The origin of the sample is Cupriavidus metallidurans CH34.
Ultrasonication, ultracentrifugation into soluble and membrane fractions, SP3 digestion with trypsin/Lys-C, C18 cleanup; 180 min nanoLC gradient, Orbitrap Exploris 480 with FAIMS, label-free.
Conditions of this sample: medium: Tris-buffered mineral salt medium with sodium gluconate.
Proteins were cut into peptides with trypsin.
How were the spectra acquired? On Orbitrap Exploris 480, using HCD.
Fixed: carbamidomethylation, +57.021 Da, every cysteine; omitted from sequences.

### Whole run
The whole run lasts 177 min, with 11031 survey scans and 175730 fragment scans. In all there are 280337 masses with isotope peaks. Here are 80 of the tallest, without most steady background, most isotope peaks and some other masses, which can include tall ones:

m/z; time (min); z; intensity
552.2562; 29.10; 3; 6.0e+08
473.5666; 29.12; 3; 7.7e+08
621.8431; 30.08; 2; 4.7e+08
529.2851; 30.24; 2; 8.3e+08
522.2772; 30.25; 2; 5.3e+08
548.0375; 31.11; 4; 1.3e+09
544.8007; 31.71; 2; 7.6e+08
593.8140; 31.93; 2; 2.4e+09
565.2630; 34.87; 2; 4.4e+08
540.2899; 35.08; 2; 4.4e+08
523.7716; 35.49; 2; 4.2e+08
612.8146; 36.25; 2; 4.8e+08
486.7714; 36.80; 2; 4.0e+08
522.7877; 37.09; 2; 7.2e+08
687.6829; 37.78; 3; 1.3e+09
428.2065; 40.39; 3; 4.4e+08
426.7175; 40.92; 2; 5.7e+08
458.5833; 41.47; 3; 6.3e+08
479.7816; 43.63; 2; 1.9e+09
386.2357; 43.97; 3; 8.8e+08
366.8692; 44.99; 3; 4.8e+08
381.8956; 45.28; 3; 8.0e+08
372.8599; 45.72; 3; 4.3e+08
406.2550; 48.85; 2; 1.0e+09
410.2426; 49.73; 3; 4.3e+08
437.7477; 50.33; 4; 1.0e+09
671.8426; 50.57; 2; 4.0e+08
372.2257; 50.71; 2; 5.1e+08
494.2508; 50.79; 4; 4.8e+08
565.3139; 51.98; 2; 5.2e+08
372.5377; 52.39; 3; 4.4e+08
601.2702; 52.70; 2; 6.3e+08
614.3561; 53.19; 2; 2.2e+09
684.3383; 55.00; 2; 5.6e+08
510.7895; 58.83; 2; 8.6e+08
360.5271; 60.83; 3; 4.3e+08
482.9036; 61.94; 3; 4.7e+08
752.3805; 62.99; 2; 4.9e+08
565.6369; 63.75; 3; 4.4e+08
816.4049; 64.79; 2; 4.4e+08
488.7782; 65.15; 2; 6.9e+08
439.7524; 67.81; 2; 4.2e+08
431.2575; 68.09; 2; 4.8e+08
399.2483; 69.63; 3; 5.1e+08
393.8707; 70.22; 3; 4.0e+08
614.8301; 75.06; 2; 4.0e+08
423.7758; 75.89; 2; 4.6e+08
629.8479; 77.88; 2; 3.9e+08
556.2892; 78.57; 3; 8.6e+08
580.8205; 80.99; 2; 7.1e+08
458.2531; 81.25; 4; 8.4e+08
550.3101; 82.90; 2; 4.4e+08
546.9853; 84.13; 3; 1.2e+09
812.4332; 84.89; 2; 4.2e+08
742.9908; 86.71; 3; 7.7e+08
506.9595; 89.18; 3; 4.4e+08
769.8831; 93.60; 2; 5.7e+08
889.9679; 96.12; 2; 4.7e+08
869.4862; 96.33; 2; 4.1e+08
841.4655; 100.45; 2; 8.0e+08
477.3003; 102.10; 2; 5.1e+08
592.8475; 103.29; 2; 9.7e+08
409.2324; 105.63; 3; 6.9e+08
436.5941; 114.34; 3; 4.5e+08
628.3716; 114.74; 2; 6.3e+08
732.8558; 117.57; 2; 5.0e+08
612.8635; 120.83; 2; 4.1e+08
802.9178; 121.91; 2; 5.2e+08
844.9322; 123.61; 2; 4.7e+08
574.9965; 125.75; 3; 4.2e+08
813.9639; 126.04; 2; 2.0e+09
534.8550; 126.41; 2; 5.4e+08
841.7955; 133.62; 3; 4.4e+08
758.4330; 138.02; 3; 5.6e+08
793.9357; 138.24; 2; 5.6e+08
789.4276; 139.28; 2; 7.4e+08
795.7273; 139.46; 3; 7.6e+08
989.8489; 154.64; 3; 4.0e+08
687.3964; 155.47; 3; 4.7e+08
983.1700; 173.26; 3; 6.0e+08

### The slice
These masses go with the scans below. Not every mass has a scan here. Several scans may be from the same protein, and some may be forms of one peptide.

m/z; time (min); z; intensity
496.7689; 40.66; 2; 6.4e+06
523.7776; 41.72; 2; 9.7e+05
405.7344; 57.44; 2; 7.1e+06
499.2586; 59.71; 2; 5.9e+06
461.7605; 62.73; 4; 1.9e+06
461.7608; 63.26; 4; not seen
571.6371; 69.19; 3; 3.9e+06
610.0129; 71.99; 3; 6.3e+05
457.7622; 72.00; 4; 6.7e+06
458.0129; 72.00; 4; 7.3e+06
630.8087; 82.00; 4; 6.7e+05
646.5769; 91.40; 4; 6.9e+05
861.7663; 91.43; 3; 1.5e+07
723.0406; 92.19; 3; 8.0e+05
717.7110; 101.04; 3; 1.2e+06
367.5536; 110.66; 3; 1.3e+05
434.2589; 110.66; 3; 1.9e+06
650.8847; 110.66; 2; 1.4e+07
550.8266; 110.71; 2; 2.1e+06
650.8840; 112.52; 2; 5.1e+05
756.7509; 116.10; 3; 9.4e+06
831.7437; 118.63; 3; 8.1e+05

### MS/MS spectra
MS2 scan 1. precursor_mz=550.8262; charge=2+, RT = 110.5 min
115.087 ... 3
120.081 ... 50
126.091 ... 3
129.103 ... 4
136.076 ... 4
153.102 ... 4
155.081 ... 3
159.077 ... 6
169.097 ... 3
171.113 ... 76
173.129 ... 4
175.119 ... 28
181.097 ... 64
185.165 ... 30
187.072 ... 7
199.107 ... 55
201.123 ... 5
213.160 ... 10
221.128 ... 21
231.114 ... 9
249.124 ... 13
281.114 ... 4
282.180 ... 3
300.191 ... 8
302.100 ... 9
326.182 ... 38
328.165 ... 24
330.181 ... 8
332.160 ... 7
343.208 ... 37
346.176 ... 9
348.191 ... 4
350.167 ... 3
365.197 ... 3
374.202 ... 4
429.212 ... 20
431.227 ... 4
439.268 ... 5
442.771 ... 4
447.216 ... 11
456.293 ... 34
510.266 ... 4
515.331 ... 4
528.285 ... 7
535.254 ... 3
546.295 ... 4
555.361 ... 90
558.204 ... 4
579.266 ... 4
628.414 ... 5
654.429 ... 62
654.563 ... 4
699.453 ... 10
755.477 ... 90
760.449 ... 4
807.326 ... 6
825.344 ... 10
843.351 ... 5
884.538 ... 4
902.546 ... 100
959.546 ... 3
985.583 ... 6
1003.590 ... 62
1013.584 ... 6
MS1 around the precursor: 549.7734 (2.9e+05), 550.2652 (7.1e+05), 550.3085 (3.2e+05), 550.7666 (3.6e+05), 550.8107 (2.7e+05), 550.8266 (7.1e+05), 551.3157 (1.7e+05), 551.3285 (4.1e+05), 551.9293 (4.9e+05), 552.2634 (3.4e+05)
Ion assignments: 175.119 (y1 +R); 343.208 (y3 +PA); 456.293 (y4 +I); 555.361 (y5 +V); 654.429 (y6 +V); 755.477 (y7 +T); 902.546 (y8 +F); 1003.590 (y9 +T); 199.107 (b2 +PT); 346.176 (b3 +F); 546.295 (b5 +TV); 326.182 (y3-NH3); 439.268 (y4-NH3); 884.538 (y8-H2O); 442.771 (y8-H2O(2+)); 985.583 (y9-H2O); 181.097 (b2-H2O); 328.165 (b3-H2O); 429.212 (b4-H2O); 528.285 (b5-H2O); 171.113 (a2); 169.097 (int PA); 173.129 (int TV-CO); 185.165 (int VI-CO); 201.123 (int TV); 213.160 (int VI); 221.128 (int TF-CO); 231.114 (int TF-H2O); 249.124 (int TF); 282.180 (int IPA); 300.191 (int TVV); 330.181 (int FTV-H2O); 348.191 (int FTV); 120.081 (immonium F)
Peptide: PTFTVVIPAR
How sure: secure, 99%
Could also be: none

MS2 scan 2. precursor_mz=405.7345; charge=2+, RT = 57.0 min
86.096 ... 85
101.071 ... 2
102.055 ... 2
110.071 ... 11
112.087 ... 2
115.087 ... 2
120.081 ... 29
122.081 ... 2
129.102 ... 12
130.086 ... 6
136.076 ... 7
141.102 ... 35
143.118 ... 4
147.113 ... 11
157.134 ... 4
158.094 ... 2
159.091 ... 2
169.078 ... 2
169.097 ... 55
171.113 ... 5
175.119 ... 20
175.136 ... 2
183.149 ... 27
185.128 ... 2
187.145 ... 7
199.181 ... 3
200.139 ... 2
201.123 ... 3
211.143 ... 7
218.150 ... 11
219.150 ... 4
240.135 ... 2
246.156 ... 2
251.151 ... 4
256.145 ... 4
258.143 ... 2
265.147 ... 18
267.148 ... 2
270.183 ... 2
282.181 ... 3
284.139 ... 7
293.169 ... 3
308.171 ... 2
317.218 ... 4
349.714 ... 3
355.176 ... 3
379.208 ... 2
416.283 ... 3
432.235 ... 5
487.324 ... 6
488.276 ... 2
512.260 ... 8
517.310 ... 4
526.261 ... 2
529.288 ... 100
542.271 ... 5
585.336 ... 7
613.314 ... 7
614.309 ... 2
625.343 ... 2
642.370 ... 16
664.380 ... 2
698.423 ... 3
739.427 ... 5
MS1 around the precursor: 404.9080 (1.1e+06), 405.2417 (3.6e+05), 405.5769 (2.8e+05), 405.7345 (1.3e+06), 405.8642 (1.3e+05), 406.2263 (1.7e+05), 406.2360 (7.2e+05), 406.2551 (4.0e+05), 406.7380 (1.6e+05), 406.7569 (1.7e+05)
Ion assignments: 175.119 (y1 +R); 246.156 (y2 +A); 432.235 (y3 +W); 529.288 (y4 +P); 265.147 (y4(2+)); 642.370 (y5 +I); 739.427 (y6 +P); 169.097 (b2 +AP); 282.181 (b3 +I); 158.094 (y1-NH3); 512.260 (y4-NH3); 625.343 (y5-NH3); 141.102 (a2); 183.149 (int PI-CO); 211.143 (int PI); 256.145 (int PW-CO); 284.139 (int PW); 355.176 (int PWA); 86.096 (immonium L/I); 112.087 (immonium R-NH3); 159.091 (immonium W)
Peptide: APIPWAR
How sure: secure, 99%
Could also be: none
Probably co-isolated: LHGAYAIAVVAK/3 at m/z 404.91, with 147.113 (y1); 218.150 (y2); 251.151 (b2); 308.171 (b3); 317.218 (y3); 379.208 (b4); 416.283 (y4); 487.324 (y5); 542.271 (b5)

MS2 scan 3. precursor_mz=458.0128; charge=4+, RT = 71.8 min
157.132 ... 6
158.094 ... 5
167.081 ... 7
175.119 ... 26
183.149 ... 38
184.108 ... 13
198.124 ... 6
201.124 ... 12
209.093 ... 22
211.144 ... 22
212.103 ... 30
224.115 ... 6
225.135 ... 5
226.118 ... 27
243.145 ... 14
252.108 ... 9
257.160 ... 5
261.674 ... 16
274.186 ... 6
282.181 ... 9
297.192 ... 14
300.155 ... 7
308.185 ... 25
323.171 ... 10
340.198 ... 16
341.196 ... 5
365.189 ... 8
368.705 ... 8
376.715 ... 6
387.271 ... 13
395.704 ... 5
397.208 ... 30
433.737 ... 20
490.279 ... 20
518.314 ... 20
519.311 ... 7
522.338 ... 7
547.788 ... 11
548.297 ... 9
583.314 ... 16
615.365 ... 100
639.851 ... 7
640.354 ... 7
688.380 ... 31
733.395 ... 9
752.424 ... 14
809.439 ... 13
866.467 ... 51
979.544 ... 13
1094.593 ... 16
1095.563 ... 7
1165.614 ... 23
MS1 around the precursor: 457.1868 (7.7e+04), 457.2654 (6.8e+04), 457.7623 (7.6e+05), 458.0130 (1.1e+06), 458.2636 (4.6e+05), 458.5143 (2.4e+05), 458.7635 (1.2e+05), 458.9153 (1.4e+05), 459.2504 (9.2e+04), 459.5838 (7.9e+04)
Ion assignments: 175.119 (y1 +R); 274.186 (y2 +V); 387.271 (y3 +I); 518.314 (y4 +M); 615.365 (y5 +P); 308.185 (y5(2+)); 752.424 (y6 +H); 376.715 (y6(2+)); 809.439 (y7 +G); 866.467 (y8 +G); 433.737 (y8(2+)); 979.544 (y9 +I); 490.279 (y9(2+)); 547.788 (y10(2+) +D); 1165.614 (y11 +A); 583.314 (y11(2+)); 639.851 (y12(2+) +L); 688.380 (y13(2+) +P); 211.144 (b2 +LP); 158.094 (y1-NH3); 257.160 (y2-NH3); 183.149 (a2); 297.192 (a3); 184.108 (int PN-CO); 212.103 (int PN); 243.145 (int NK); 252.108 (int GGH); 282.181 (int PLA); 300.155 (int LAD); 340.198 (int PNK); 397.208 (int PLAD); 640.354 (y12(2+) iso1)
Peptide: LPNKPLADIGGHPMIVR selected as M+1
How sure: secure, 99%
Could also be: none

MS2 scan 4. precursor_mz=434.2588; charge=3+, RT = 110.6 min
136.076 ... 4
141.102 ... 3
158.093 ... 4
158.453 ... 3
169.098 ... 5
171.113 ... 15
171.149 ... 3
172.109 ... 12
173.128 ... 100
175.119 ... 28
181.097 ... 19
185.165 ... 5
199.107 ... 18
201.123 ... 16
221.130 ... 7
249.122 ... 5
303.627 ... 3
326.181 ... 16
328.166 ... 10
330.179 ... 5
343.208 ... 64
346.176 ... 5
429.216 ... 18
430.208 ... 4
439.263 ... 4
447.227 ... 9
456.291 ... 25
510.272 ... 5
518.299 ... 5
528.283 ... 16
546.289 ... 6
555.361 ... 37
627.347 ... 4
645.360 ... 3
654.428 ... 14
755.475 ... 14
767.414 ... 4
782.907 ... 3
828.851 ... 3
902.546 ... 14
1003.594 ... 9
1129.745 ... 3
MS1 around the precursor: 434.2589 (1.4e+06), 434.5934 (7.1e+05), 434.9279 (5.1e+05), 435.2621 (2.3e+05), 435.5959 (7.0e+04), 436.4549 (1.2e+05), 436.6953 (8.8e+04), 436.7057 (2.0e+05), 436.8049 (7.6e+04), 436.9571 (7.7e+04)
Against scan 1, this peptide measures about 200.12 Da heavier. Shared peaks include that scan's y1, y3, y4, y5, y6, y7, y8 and y9. Moved by the same mass: scan 1's b3 to 546.289 (b5 here).
Ion assignments: 175.119 (y1 +R); 343.208 (y3 +PA); 172.109 (y3(2+)); 456.291 (y4 +I); 555.361 (y5 +V); 654.428 (y6 +V); 755.475 (y7 +T); 902.546 (y8 +F); 1003.594 (y9 +T); 201.123 (b2 +SI); 546.289 (b5 +PTF); 158.093 (y1-NH3); 326.181 (y3-NH3); 439.263 (y4-NH3); 528.283 (b5-H2O); 173.128 (a2); 518.299 (a5); 141.102 (int PA-CO); 169.098 (int PA); 171.113 (int PT-CO); 181.097 (int PT-H2O); 199.107 (int PT); 221.130 (int TF-CO); 249.122 (int TF); 328.166 (int PTF-H2O); 346.176 (int PTF); 645.360 (int PTFTVV)
Peptide: SIPTFTVVIPAR
How sure: secure, 99%
Could also be: none

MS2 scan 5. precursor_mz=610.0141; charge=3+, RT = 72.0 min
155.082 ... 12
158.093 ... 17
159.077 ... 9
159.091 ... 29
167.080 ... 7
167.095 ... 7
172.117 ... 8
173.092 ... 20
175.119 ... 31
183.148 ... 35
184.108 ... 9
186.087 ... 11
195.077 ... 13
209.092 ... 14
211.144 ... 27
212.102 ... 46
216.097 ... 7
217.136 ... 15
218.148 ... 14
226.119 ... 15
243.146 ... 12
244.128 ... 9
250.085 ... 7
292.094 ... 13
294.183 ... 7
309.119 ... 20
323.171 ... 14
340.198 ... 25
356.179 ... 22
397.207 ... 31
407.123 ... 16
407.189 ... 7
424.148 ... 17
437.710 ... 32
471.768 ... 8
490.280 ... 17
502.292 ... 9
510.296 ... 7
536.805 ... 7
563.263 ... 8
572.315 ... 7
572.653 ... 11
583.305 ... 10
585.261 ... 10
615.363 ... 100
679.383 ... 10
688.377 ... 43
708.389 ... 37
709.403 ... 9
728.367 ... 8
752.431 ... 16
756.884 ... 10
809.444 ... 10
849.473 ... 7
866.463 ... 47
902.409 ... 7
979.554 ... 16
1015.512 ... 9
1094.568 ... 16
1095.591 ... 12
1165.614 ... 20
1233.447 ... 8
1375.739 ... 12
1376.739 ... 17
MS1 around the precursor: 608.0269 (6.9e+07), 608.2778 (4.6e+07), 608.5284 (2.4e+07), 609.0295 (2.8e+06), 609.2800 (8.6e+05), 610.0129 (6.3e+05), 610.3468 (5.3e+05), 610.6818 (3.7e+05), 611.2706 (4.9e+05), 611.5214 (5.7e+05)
Ion assignments: 175.119 (y1 +R); 615.363 (y5); 752.431 (y6 +H); 809.444 (y7 +G); 866.463 (y8 +G); 979.554 (y9 +I); 490.280 (y9(2+)); 1094.568 (y10 +D); 1165.614 (y11 +A); 583.305 (y11(2+)); 1375.739 (y13 +PL); 688.377 (y13(2+)); 572.315 (y16(3+) +PNK); 211.144 (b2 +LP); 849.473 (b8); 510.296 (b10(2+) +IG); 158.093 (y1-NH3); 679.383 (y13-H2O(2+)); 183.148 (a2); 184.108 (int PN-CO); 212.102 (int PN); 243.146 (int NK); 340.198 (int PNK); 397.207 (int PLAD); 572.653 (y16(3+) iso1); 1376.739 (y13 iso1)
Peptide: LPNKPLADIGGHPMIVR
How sure: secure, 99%
Could also be: none

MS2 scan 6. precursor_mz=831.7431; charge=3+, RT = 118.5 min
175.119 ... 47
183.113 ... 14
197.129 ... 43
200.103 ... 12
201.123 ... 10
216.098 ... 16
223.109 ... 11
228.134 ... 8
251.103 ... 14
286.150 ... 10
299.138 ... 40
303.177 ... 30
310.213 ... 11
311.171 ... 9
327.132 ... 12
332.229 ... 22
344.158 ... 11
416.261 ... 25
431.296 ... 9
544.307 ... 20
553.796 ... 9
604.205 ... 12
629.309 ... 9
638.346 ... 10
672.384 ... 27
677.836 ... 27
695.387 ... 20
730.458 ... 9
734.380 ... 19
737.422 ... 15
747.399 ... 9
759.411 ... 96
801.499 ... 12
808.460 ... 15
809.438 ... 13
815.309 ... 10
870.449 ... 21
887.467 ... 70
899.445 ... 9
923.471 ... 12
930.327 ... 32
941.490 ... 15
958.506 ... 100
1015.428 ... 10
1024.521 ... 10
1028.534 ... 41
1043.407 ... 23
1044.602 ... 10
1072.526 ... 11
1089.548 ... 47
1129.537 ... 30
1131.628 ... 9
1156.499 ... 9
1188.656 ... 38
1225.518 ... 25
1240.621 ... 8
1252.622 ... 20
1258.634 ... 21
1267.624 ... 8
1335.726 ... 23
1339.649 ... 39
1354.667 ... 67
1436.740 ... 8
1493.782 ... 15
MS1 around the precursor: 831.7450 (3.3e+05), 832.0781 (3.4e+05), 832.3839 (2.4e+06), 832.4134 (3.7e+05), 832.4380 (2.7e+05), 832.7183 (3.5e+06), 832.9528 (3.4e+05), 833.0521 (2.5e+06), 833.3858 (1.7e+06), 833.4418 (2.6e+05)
Ion assignments: 175.119 (y1 +R); 695.387 (y5); 809.438 (y6 +N); 923.471 (y7 +N); 1024.521 (y8 +T); 1436.740 (y13)
Peptide: GTDSALDFHLAVGNATNNPYFIR
How sure: probable, 90%
Could also be: none

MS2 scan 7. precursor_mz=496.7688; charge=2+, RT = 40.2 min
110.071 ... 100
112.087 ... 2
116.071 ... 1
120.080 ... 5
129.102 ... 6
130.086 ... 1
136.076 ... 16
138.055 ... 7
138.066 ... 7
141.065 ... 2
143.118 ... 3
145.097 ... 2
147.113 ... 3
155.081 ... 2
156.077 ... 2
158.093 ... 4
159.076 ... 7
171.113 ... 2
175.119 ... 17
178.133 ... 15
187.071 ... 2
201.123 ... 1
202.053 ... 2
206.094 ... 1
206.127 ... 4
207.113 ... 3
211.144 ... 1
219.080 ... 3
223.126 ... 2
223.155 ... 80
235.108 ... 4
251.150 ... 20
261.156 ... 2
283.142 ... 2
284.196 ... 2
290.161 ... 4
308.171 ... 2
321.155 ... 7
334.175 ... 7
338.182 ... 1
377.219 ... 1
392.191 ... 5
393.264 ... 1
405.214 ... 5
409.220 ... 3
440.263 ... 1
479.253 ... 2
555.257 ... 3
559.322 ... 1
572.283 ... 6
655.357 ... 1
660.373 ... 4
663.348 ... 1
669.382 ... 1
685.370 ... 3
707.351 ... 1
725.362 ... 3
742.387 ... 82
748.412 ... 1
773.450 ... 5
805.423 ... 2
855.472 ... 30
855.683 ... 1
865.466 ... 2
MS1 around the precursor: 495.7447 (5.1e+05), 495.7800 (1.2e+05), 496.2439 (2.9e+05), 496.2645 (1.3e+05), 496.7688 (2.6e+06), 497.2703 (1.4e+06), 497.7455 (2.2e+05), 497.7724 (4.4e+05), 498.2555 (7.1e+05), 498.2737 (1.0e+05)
Ion assignments: 175.119 (y1 +R); 338.182 (y2 +Y); 409.220 (y3 +A); 572.283 (y4 +Y); 685.370 (y5 +I); 742.387 (y6 +G); 855.472 (y7 +I); 251.150 (b2 +HI); 308.171 (b3 +G); 655.357 (b6 +IYA); 158.093 (y1-NH3); 321.155 (y2-NH3); 392.191 (y3-NH3); 555.257 (y4-NH3); 725.362 (y6-NH3); 290.161 (b3-H2O); 223.155 (a2); 143.118 (int IG-CO); 171.113 (int IG); 207.113 (int YA-CO); 235.108 (int YA); 284.196 (int IGI); 334.175 (int GIY); 405.214 (int GIYA); 110.071 (immonium H); 112.087 (immonium R-NH3); 136.076 (immonium Y)
Peptide: HIGIYAYR
How sure: secure, 99%
Could also be: none

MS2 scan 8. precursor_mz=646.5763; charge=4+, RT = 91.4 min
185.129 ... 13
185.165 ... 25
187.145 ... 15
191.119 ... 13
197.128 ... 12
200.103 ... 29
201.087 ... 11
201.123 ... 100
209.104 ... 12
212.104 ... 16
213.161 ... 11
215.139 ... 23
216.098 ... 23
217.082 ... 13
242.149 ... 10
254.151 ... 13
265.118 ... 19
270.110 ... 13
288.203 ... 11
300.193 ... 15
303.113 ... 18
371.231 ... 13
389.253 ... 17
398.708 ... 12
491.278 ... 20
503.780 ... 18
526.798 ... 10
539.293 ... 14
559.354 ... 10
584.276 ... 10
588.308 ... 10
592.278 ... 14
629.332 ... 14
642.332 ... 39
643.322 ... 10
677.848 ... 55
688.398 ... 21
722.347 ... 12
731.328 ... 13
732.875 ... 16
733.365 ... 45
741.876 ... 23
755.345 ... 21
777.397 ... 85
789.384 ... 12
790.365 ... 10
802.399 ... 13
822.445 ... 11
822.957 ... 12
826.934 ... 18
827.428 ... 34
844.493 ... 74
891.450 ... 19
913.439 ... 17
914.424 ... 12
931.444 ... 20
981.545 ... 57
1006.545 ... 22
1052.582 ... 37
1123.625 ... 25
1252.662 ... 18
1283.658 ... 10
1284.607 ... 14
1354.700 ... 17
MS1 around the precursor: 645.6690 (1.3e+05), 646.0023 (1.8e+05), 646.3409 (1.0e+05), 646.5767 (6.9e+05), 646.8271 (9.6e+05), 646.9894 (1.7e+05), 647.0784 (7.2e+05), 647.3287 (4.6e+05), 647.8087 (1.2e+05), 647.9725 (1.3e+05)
Ion assignments: 389.253 (y3 +LTR); 559.354 (y5 +AV); 688.398 (y6 +E); 844.493 (y8 +GV); 981.545 (y9 +H); 491.278 (y9(2+)); 1052.582 (y10 +A); 526.798 (y10(2+)); 1123.625 (y11 +A); 1283.658 (y12 +C); 642.332 (y12(2+)); 1354.700 (y13 +A); 677.848 (y13(2+)); 741.876 (y14(2+) +Q); 777.397 (y15(2+) +A); 826.934 (y16(2+) +V); 891.450 (y17(2+) +E); 201.123 (b2 +TV); 300.193 (b3 +V); 371.231 (b4 +A); 802.399 (b8); 931.444 (b9 +E); 732.875 (y14-H2O(2+)); 733.365 (y14-NH3(2+)); 913.439 (b9-H2O); 914.424 (b9-NH3); 185.165 (int VL-CO); 187.145 (int LT-CO); 197.128 (int LT-H2O); 200.103 (int AQ); 201.087 (int EA); 209.104 (int AH); 213.161 (int VL); 215.139 (int LT); 216.098 (int SQ); 217.082 (int TD); 303.113 (int ACA)
Peptide: TVVATDSQEVAQACAAHGVEAVLTR
How sure: secure, 99%
Could also be: none

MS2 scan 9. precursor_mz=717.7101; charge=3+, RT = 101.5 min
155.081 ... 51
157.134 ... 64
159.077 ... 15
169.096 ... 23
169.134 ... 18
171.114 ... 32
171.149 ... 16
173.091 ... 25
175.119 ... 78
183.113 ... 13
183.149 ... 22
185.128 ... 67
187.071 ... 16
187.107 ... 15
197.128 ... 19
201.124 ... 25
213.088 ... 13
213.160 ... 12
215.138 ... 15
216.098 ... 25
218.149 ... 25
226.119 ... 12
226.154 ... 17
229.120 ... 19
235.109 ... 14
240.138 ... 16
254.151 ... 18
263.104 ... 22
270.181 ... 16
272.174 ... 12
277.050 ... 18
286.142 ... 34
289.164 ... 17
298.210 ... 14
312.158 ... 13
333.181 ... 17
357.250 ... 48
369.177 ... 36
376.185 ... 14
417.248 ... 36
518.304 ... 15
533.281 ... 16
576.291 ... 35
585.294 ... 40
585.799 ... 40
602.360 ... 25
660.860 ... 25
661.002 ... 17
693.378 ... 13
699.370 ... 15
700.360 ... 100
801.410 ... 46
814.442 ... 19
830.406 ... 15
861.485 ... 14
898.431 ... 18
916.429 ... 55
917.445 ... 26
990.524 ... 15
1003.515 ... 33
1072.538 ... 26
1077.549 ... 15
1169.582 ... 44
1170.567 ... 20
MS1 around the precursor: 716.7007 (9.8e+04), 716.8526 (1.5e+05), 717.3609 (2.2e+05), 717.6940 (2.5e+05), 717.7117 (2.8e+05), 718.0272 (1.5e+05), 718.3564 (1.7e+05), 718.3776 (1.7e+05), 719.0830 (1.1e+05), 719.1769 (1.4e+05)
Ion assignments: 175.119 (y1 +R); 417.248 (y3 +LE); 700.360 (y6 +PAD); 801.410 (y7 +T); 916.429 (y8 +D); 1072.538 (y10 +GV); 1169.582 (y11 +P); 585.294 (y11(2+)); 171.114 (b2 +IG); 270.181 (b3 +V); 814.442 (b9); 898.431 (y8-H2O); 576.291 (y11-H2O(2+)); 226.119 (int APG); 254.151 (int PGV); 369.177 (int PGVD); 585.799 (y11(2+) iso1)
Peptide: IGVMVTAAAPAPGVDTPADLER
How sure: probable, 90%
Could also be: none

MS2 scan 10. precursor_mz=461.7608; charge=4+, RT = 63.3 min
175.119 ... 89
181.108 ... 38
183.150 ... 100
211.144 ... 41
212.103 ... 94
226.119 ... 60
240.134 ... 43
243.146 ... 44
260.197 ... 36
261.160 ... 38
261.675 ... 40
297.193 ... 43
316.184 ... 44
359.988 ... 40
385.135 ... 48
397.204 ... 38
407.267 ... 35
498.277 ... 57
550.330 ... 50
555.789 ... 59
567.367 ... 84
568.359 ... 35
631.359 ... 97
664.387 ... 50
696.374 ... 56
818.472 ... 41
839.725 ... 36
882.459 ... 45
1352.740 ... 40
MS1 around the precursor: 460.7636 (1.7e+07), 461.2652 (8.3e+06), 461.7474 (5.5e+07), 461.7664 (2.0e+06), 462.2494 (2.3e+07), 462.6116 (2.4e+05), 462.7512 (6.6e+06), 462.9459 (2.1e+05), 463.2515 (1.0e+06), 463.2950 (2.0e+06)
Against scan 5, this peptide measures about 15.99 Da heavier. Shared peaks include scan 5's b2 and y1. Moved by the same mass, divided by the ion's charge: that scan's y5 to 631.359, y8 to 882.459, y9(2+) to 498.277, y13(2+) to 696.374.
Ion assignments: 175.119 (y1 +R); 631.359 (y5); 316.184 (y5(2+)); 882.459 (y8 +GGH); 498.277 (y9(2+) +I); 555.789 (y10(2+) +D); 696.374 (y13(2+) +PLA); 211.144 (b2 +LP); 550.330 (b5 +NKP); 183.150 (a2); 297.193 (a3); 212.103 (int PN); 243.146 (int NK)
Peptide: LPNKPLADIGGHPM(+15.99)IVR
How sure: secure, 99%
Could also be: none

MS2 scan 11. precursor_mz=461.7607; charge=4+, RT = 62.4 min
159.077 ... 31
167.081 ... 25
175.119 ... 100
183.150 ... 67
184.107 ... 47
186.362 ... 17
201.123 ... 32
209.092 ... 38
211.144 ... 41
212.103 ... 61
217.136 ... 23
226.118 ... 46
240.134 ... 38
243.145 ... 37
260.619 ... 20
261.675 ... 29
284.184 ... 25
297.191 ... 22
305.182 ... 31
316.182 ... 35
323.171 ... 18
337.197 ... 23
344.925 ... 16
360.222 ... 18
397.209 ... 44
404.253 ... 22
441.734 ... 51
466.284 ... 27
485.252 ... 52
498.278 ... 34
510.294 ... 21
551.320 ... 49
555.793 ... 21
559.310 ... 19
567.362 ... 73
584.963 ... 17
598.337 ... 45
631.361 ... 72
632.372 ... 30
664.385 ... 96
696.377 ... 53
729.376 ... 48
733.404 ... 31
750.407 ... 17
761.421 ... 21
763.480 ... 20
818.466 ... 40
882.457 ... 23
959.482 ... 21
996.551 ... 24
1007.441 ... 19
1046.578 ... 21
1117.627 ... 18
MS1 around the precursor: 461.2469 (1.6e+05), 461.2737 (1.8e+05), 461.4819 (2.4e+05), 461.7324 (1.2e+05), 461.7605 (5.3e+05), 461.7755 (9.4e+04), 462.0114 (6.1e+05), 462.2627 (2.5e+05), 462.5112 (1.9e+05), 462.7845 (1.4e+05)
Same precursor as scan 10. Recurring here: that scan's b2, y1, y5, y5(2+), y8, y9(2+), y10(2+) and y13(2+).
Ion assignments: 175.119 (y1 +R); 631.361 (y5); 316.182 (y5(2+)); 882.457 (y8 +GGH); 441.734 (y8(2+)); 498.278 (y9(2+) +I); 555.793 (y10(2+) +D); 696.377 (y13(2+) +PLA); 211.144 (b2 +LP); 510.294 (b10(2+)); 729.376 (b14(2+)); 567.362 (y5-CH4SO); 284.184 (y5-CH4SO(2+)); 818.466 (y8-CH4SO); 1046.578 (y10-CH4SO); 598.337 (b12-H2O(2+)); 183.150 (a2); 297.191 (a3); 397.209 (int PLAD)
Peptide: LPNKPLADIGGHPM(+15.99)IVR
How sure: secure, 99%
Could also be: none

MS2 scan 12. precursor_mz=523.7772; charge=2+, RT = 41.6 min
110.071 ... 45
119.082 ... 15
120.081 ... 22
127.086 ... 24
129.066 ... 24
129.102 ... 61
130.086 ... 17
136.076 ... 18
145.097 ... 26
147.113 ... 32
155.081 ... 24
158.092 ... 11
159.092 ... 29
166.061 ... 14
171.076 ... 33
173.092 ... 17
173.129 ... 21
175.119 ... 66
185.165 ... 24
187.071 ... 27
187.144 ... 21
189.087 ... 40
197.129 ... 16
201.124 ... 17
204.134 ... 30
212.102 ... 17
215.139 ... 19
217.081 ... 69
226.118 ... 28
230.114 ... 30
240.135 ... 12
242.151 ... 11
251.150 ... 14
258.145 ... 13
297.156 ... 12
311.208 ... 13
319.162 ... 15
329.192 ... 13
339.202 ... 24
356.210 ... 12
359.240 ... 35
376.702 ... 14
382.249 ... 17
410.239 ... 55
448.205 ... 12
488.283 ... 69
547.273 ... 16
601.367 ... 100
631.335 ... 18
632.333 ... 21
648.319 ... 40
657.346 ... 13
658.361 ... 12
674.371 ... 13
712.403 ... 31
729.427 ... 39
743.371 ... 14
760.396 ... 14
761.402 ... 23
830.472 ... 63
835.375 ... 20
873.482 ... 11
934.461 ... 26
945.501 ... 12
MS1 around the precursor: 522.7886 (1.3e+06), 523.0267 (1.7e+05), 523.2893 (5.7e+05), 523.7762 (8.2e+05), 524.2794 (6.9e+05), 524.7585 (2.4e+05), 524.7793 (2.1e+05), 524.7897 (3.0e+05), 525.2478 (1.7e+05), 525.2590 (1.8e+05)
Ion assignments: 175.119 (y1 +R); 359.240 (y3 +AL); 488.283 (y4 +E); 601.367 (y5 +L); 729.427 (y6 +Q); 830.472 (y7 +T); 945.501 (y8 +D); 217.081 (b2 +TD); 158.092 (y1-NH3); 712.403 (y6-NH3); 356.210 (y6-H2O(2+)); 189.087 (a2)
Peptide: TDTQLEALR
How sure: secure, 99%
Could also be: none

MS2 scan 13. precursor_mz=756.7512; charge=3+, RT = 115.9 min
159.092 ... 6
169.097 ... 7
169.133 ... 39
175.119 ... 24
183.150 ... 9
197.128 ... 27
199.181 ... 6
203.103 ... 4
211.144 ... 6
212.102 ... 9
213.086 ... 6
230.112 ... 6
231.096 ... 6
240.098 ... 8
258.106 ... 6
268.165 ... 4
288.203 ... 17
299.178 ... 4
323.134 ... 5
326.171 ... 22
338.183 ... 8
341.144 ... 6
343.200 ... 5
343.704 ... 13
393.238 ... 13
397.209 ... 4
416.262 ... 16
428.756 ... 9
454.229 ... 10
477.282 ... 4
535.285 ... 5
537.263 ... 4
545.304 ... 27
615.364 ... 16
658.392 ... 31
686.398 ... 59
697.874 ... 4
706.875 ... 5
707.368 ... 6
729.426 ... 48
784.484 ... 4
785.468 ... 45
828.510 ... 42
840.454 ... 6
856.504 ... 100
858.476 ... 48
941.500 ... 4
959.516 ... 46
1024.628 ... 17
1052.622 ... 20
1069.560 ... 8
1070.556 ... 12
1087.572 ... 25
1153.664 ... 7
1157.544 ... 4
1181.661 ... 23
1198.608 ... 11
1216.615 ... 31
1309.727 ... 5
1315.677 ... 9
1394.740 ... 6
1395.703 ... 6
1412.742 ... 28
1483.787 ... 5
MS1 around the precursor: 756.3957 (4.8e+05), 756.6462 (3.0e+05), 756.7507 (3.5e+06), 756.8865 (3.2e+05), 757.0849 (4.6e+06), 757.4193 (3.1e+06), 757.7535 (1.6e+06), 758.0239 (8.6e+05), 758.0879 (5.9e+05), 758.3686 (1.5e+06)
Ion assignments: 175.119 (y1 +R); 288.203 (y2 +L); 416.262 (y3 +Q); 545.304 (y4 +E); 658.392 (y5 +L); 729.426 (y6 +A); 858.476 (y7 +E); 959.516 (y8 +T); 1087.572 (y9 +Q); 1216.615 (y10 +E); 1315.677 (y11 +V); 1412.742 (y12 +P); 706.875 (y12(2+)); 1483.787 (y13 +A); 615.364 (b5); 686.398 (b6 +A); 343.704 (b6(2+)); 785.468 (b7 +V); 393.238 (b7(2+)); 856.504 (b8 +A); 428.756 (b8(2+)); 477.282 (b9(2+) +P); 1052.622 (b10 +V); 1181.661 (b11 +E); 1309.727 (b12 +Q); 840.454 (y7-H2O); 941.500 (y8-H2O); 1069.560 (y9-H2O); 1070.556 (y9-NH3); 535.285 (y9-H2O(2+)); 1198.608 (y10-H2O); 1394.740 (y12-H2O); 1395.703 (y12-NH3); 697.874 (y12-H2O(2+)); 299.178 (b5-H2O(2+)); 828.510 (a8); 1024.628 (a10); 169.097 (int AP); 169.133 (int PV-CO); 197.128 (int PV); 203.103 (int TE-CO); 212.102 (int QT-H2O); 213.086 (int TE-H2O); 230.112 (int QT); 231.096 (int TE); 240.098 (int EQ-H2O); 258.106 (int EQ); 268.165 (int VAP); 326.171 (int PVE); 397.209 (int APVE); 454.229 (int PVEQ)
Peptide: RFPTLAVAPVEQTEALEQLR
How sure: secure, 99%
Could also be: none

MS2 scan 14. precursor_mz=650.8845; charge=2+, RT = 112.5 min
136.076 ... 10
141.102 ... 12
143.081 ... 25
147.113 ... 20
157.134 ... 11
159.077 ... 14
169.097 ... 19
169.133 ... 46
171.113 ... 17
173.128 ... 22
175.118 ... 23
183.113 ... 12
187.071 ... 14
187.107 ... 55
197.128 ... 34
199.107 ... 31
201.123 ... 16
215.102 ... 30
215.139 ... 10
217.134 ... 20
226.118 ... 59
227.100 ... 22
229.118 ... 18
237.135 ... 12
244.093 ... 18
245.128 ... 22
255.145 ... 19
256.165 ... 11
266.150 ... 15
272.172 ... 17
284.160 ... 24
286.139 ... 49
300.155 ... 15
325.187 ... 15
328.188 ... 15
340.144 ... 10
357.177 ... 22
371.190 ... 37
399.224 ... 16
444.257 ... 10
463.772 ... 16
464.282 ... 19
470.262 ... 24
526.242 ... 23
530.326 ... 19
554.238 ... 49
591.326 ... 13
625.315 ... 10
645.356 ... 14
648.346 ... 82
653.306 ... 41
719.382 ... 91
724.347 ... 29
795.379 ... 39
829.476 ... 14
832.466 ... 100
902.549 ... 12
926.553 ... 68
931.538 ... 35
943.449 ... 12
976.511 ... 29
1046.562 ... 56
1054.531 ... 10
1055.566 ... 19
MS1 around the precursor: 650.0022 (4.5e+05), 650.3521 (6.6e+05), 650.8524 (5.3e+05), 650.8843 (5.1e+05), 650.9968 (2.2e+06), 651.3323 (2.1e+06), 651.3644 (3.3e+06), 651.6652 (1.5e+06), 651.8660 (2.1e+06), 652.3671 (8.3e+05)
The same neutral mass as scan 4, at another charge, but 2 min later. The peaks in common include scan 4's b2, y1 and y8.
Ion assignments: 175.118 (y1 +R); 902.549 (y8); 201.123 (b2 +SI); 399.224 (b4 +PT); 183.113 (b2-H2O); 173.128 (a2)
Peptide: SIPTFTVVIPAR
How sure: probable, 85%
Could also be: none
Probably co-isolated: AAIDVLAGFATPR/2 at m/z 651.36, with 143.081 (b2); 256.165 (b3); 272.172 (y2); 371.190 (b4); 444.257 (y4); 470.262 (b5); 591.326 (y5); 648.346 (y6); 719.382 (y7); 832.466 (y8); 931.538 (y9); 1046.562 (y10)

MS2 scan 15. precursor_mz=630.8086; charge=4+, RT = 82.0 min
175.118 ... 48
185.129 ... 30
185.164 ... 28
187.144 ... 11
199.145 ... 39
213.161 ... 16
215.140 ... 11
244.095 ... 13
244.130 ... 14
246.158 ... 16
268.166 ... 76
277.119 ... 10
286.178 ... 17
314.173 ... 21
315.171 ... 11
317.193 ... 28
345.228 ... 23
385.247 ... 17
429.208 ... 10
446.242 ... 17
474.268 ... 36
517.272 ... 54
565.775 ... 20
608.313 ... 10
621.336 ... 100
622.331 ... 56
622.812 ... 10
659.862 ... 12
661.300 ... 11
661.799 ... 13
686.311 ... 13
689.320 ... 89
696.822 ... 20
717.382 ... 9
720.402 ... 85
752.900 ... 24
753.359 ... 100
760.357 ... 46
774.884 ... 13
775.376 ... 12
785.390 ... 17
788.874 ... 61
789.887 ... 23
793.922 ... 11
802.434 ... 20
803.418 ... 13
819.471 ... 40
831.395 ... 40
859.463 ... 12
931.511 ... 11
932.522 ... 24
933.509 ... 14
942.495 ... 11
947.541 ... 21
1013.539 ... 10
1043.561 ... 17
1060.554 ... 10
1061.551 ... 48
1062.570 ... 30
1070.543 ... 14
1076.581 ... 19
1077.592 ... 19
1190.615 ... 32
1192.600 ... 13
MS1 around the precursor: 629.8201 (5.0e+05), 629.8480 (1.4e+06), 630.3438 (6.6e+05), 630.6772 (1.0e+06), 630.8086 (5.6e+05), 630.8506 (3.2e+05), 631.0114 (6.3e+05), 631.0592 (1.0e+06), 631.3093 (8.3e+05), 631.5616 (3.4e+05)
Ion assignments: 175.118 (y1 +R); 246.158 (y2 +A); 317.193 (y3 +A); 446.242 (y4 +E); 517.272 (y5 +A); 689.320 (y7 +GD); 760.357 (y8 +A); 831.395 (y9 +A); 185.129 (b2 +IA); 314.173 (b3 +E); 565.775 (b10(2+)); 753.359 (b13(2+) +IFD); 788.874 (b14(2+) +A); 429.208 (y4-NH3); 286.178 (a3); 244.095 (int AGD)
Peptide: IAEVENEHHAIFDAIAAGDAEAAR
How sure: secure, 99%
Could also be: none
Probably co-isolated: ATLVADKNEQVVFEVAR/3 at m/z 630.34, with 385.247 (b4); 474.268 (y4); 621.336 (y5); 720.402 (y6); 819.471 (y7); 942.495 (b9); 1070.543 (b10); 1076.581 (y9); 1190.615 (y10)

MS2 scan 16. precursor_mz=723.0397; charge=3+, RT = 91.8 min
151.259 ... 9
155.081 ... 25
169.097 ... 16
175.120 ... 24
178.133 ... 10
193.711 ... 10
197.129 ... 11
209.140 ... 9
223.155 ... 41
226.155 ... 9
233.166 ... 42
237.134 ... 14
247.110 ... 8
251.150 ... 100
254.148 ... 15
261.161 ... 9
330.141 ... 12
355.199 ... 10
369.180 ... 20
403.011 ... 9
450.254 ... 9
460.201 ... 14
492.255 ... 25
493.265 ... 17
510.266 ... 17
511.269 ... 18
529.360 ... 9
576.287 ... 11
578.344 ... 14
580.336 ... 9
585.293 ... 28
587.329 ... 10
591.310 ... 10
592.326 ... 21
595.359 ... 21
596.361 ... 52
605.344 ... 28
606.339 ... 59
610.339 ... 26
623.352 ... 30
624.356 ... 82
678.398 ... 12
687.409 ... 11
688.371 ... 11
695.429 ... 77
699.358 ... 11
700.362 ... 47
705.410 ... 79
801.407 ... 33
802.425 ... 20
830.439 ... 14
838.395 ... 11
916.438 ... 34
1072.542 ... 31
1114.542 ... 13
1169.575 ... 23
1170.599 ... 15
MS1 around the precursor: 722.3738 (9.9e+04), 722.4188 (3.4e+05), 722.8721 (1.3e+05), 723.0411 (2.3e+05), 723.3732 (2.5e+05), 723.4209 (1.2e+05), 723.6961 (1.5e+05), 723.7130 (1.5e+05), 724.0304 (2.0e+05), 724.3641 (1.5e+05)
Compared with scan 9, this peptide measures about 15.99 Da heavier. The peaks in common include scan 9's y1, y6, y7, y8, y10, y11 and y11(2+). Moved by the same mass: that scan's b9 to 830.439.
Ion assignments: 175.120 (y1 +R); 700.362 (y6); 801.407 (y7 +T); 916.438 (y8 +D); 1072.542 (y10 +GV); 1169.575 (y11 +P); 585.293 (y11(2+)); 688.371 (b7); 830.439 (b9 +AA); 576.287 (y11-H2O(2+))
Peptide: IGVM(+15.99)VTAAAPAPGVDTPADLER
How sure: probable, 90%
Could also be: none

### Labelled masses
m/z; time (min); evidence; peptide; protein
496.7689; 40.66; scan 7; HIGIYAYR; kdsB
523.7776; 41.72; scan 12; TDTQLEALR; Transcriptional regulator, GntR family (Q1LEW4)
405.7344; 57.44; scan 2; APIPWAR; kdsB
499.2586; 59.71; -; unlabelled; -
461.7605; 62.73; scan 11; LPNKPLADIGGHPM(+15.99)IVR; kdsB
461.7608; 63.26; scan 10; LPNKPLADIGGHPM(+15.99)IVR; kdsB
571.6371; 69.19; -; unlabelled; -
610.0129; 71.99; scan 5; LPNKPLADIGGHPMIVR; kdsB
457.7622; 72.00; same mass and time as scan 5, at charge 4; LPNKPLADIGGHPMIVR; kdsB
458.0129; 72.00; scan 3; LPNKPLADIGGHPMIVR selected as M+1; kdsB
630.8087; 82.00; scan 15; IAEVENEHHAIFDAIAAGDAEAAR; Transcriptional regulator, GntR family (Q1LEW4)
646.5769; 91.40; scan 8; TVVATDSQEVAQACAAHGVEAVLTR; kdsB
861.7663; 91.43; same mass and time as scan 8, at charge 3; TVVATDSQEVAQACAAHGVEAVLTR; kdsB
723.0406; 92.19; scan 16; IGVM(+15.99)VTAAAPAPGVDTPADLER; kdsB
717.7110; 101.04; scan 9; IGVMVTAAAPAPGVDTPADLER; kdsB
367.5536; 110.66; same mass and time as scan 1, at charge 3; PTFTVVIPAR; kdsB
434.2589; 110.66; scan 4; SIPTFTVVIPAR; kdsB
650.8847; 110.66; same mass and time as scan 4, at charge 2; SIPTFTVVIPAR; kdsB
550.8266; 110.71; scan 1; PTFTVVIPAR; kdsB
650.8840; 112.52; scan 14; SIPTFTVVIPAR; kdsB
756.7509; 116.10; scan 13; RFPTLAVAPVEQTEALEQLR; kdsB
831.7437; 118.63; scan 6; GTDSALDFHLAVGNATNNPYFIR; Transcriptional regulator, GntR family (Q1LEW4)

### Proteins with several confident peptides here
- Scans 1, 2, 3, 4, 5, 7, 8, 9, 10, 11, 13, 14 and 16: 8 peptides of 3-deoxy-manno-octulosonate cytidylyltransferase (kdsB, Q1LR07). These scans cover residues 2-13, 19-35, 48-72, 162-168, 194-201, 207-226 and 234-255 of its 269 residues.
- Scans 6, 12 and 15: 3 peptides of Transcriptional regulator, GntR family (Rmet_4447, Q1LEW4). These scans cover residues 134-142, 158-180 and 206-229 of its 252 residues.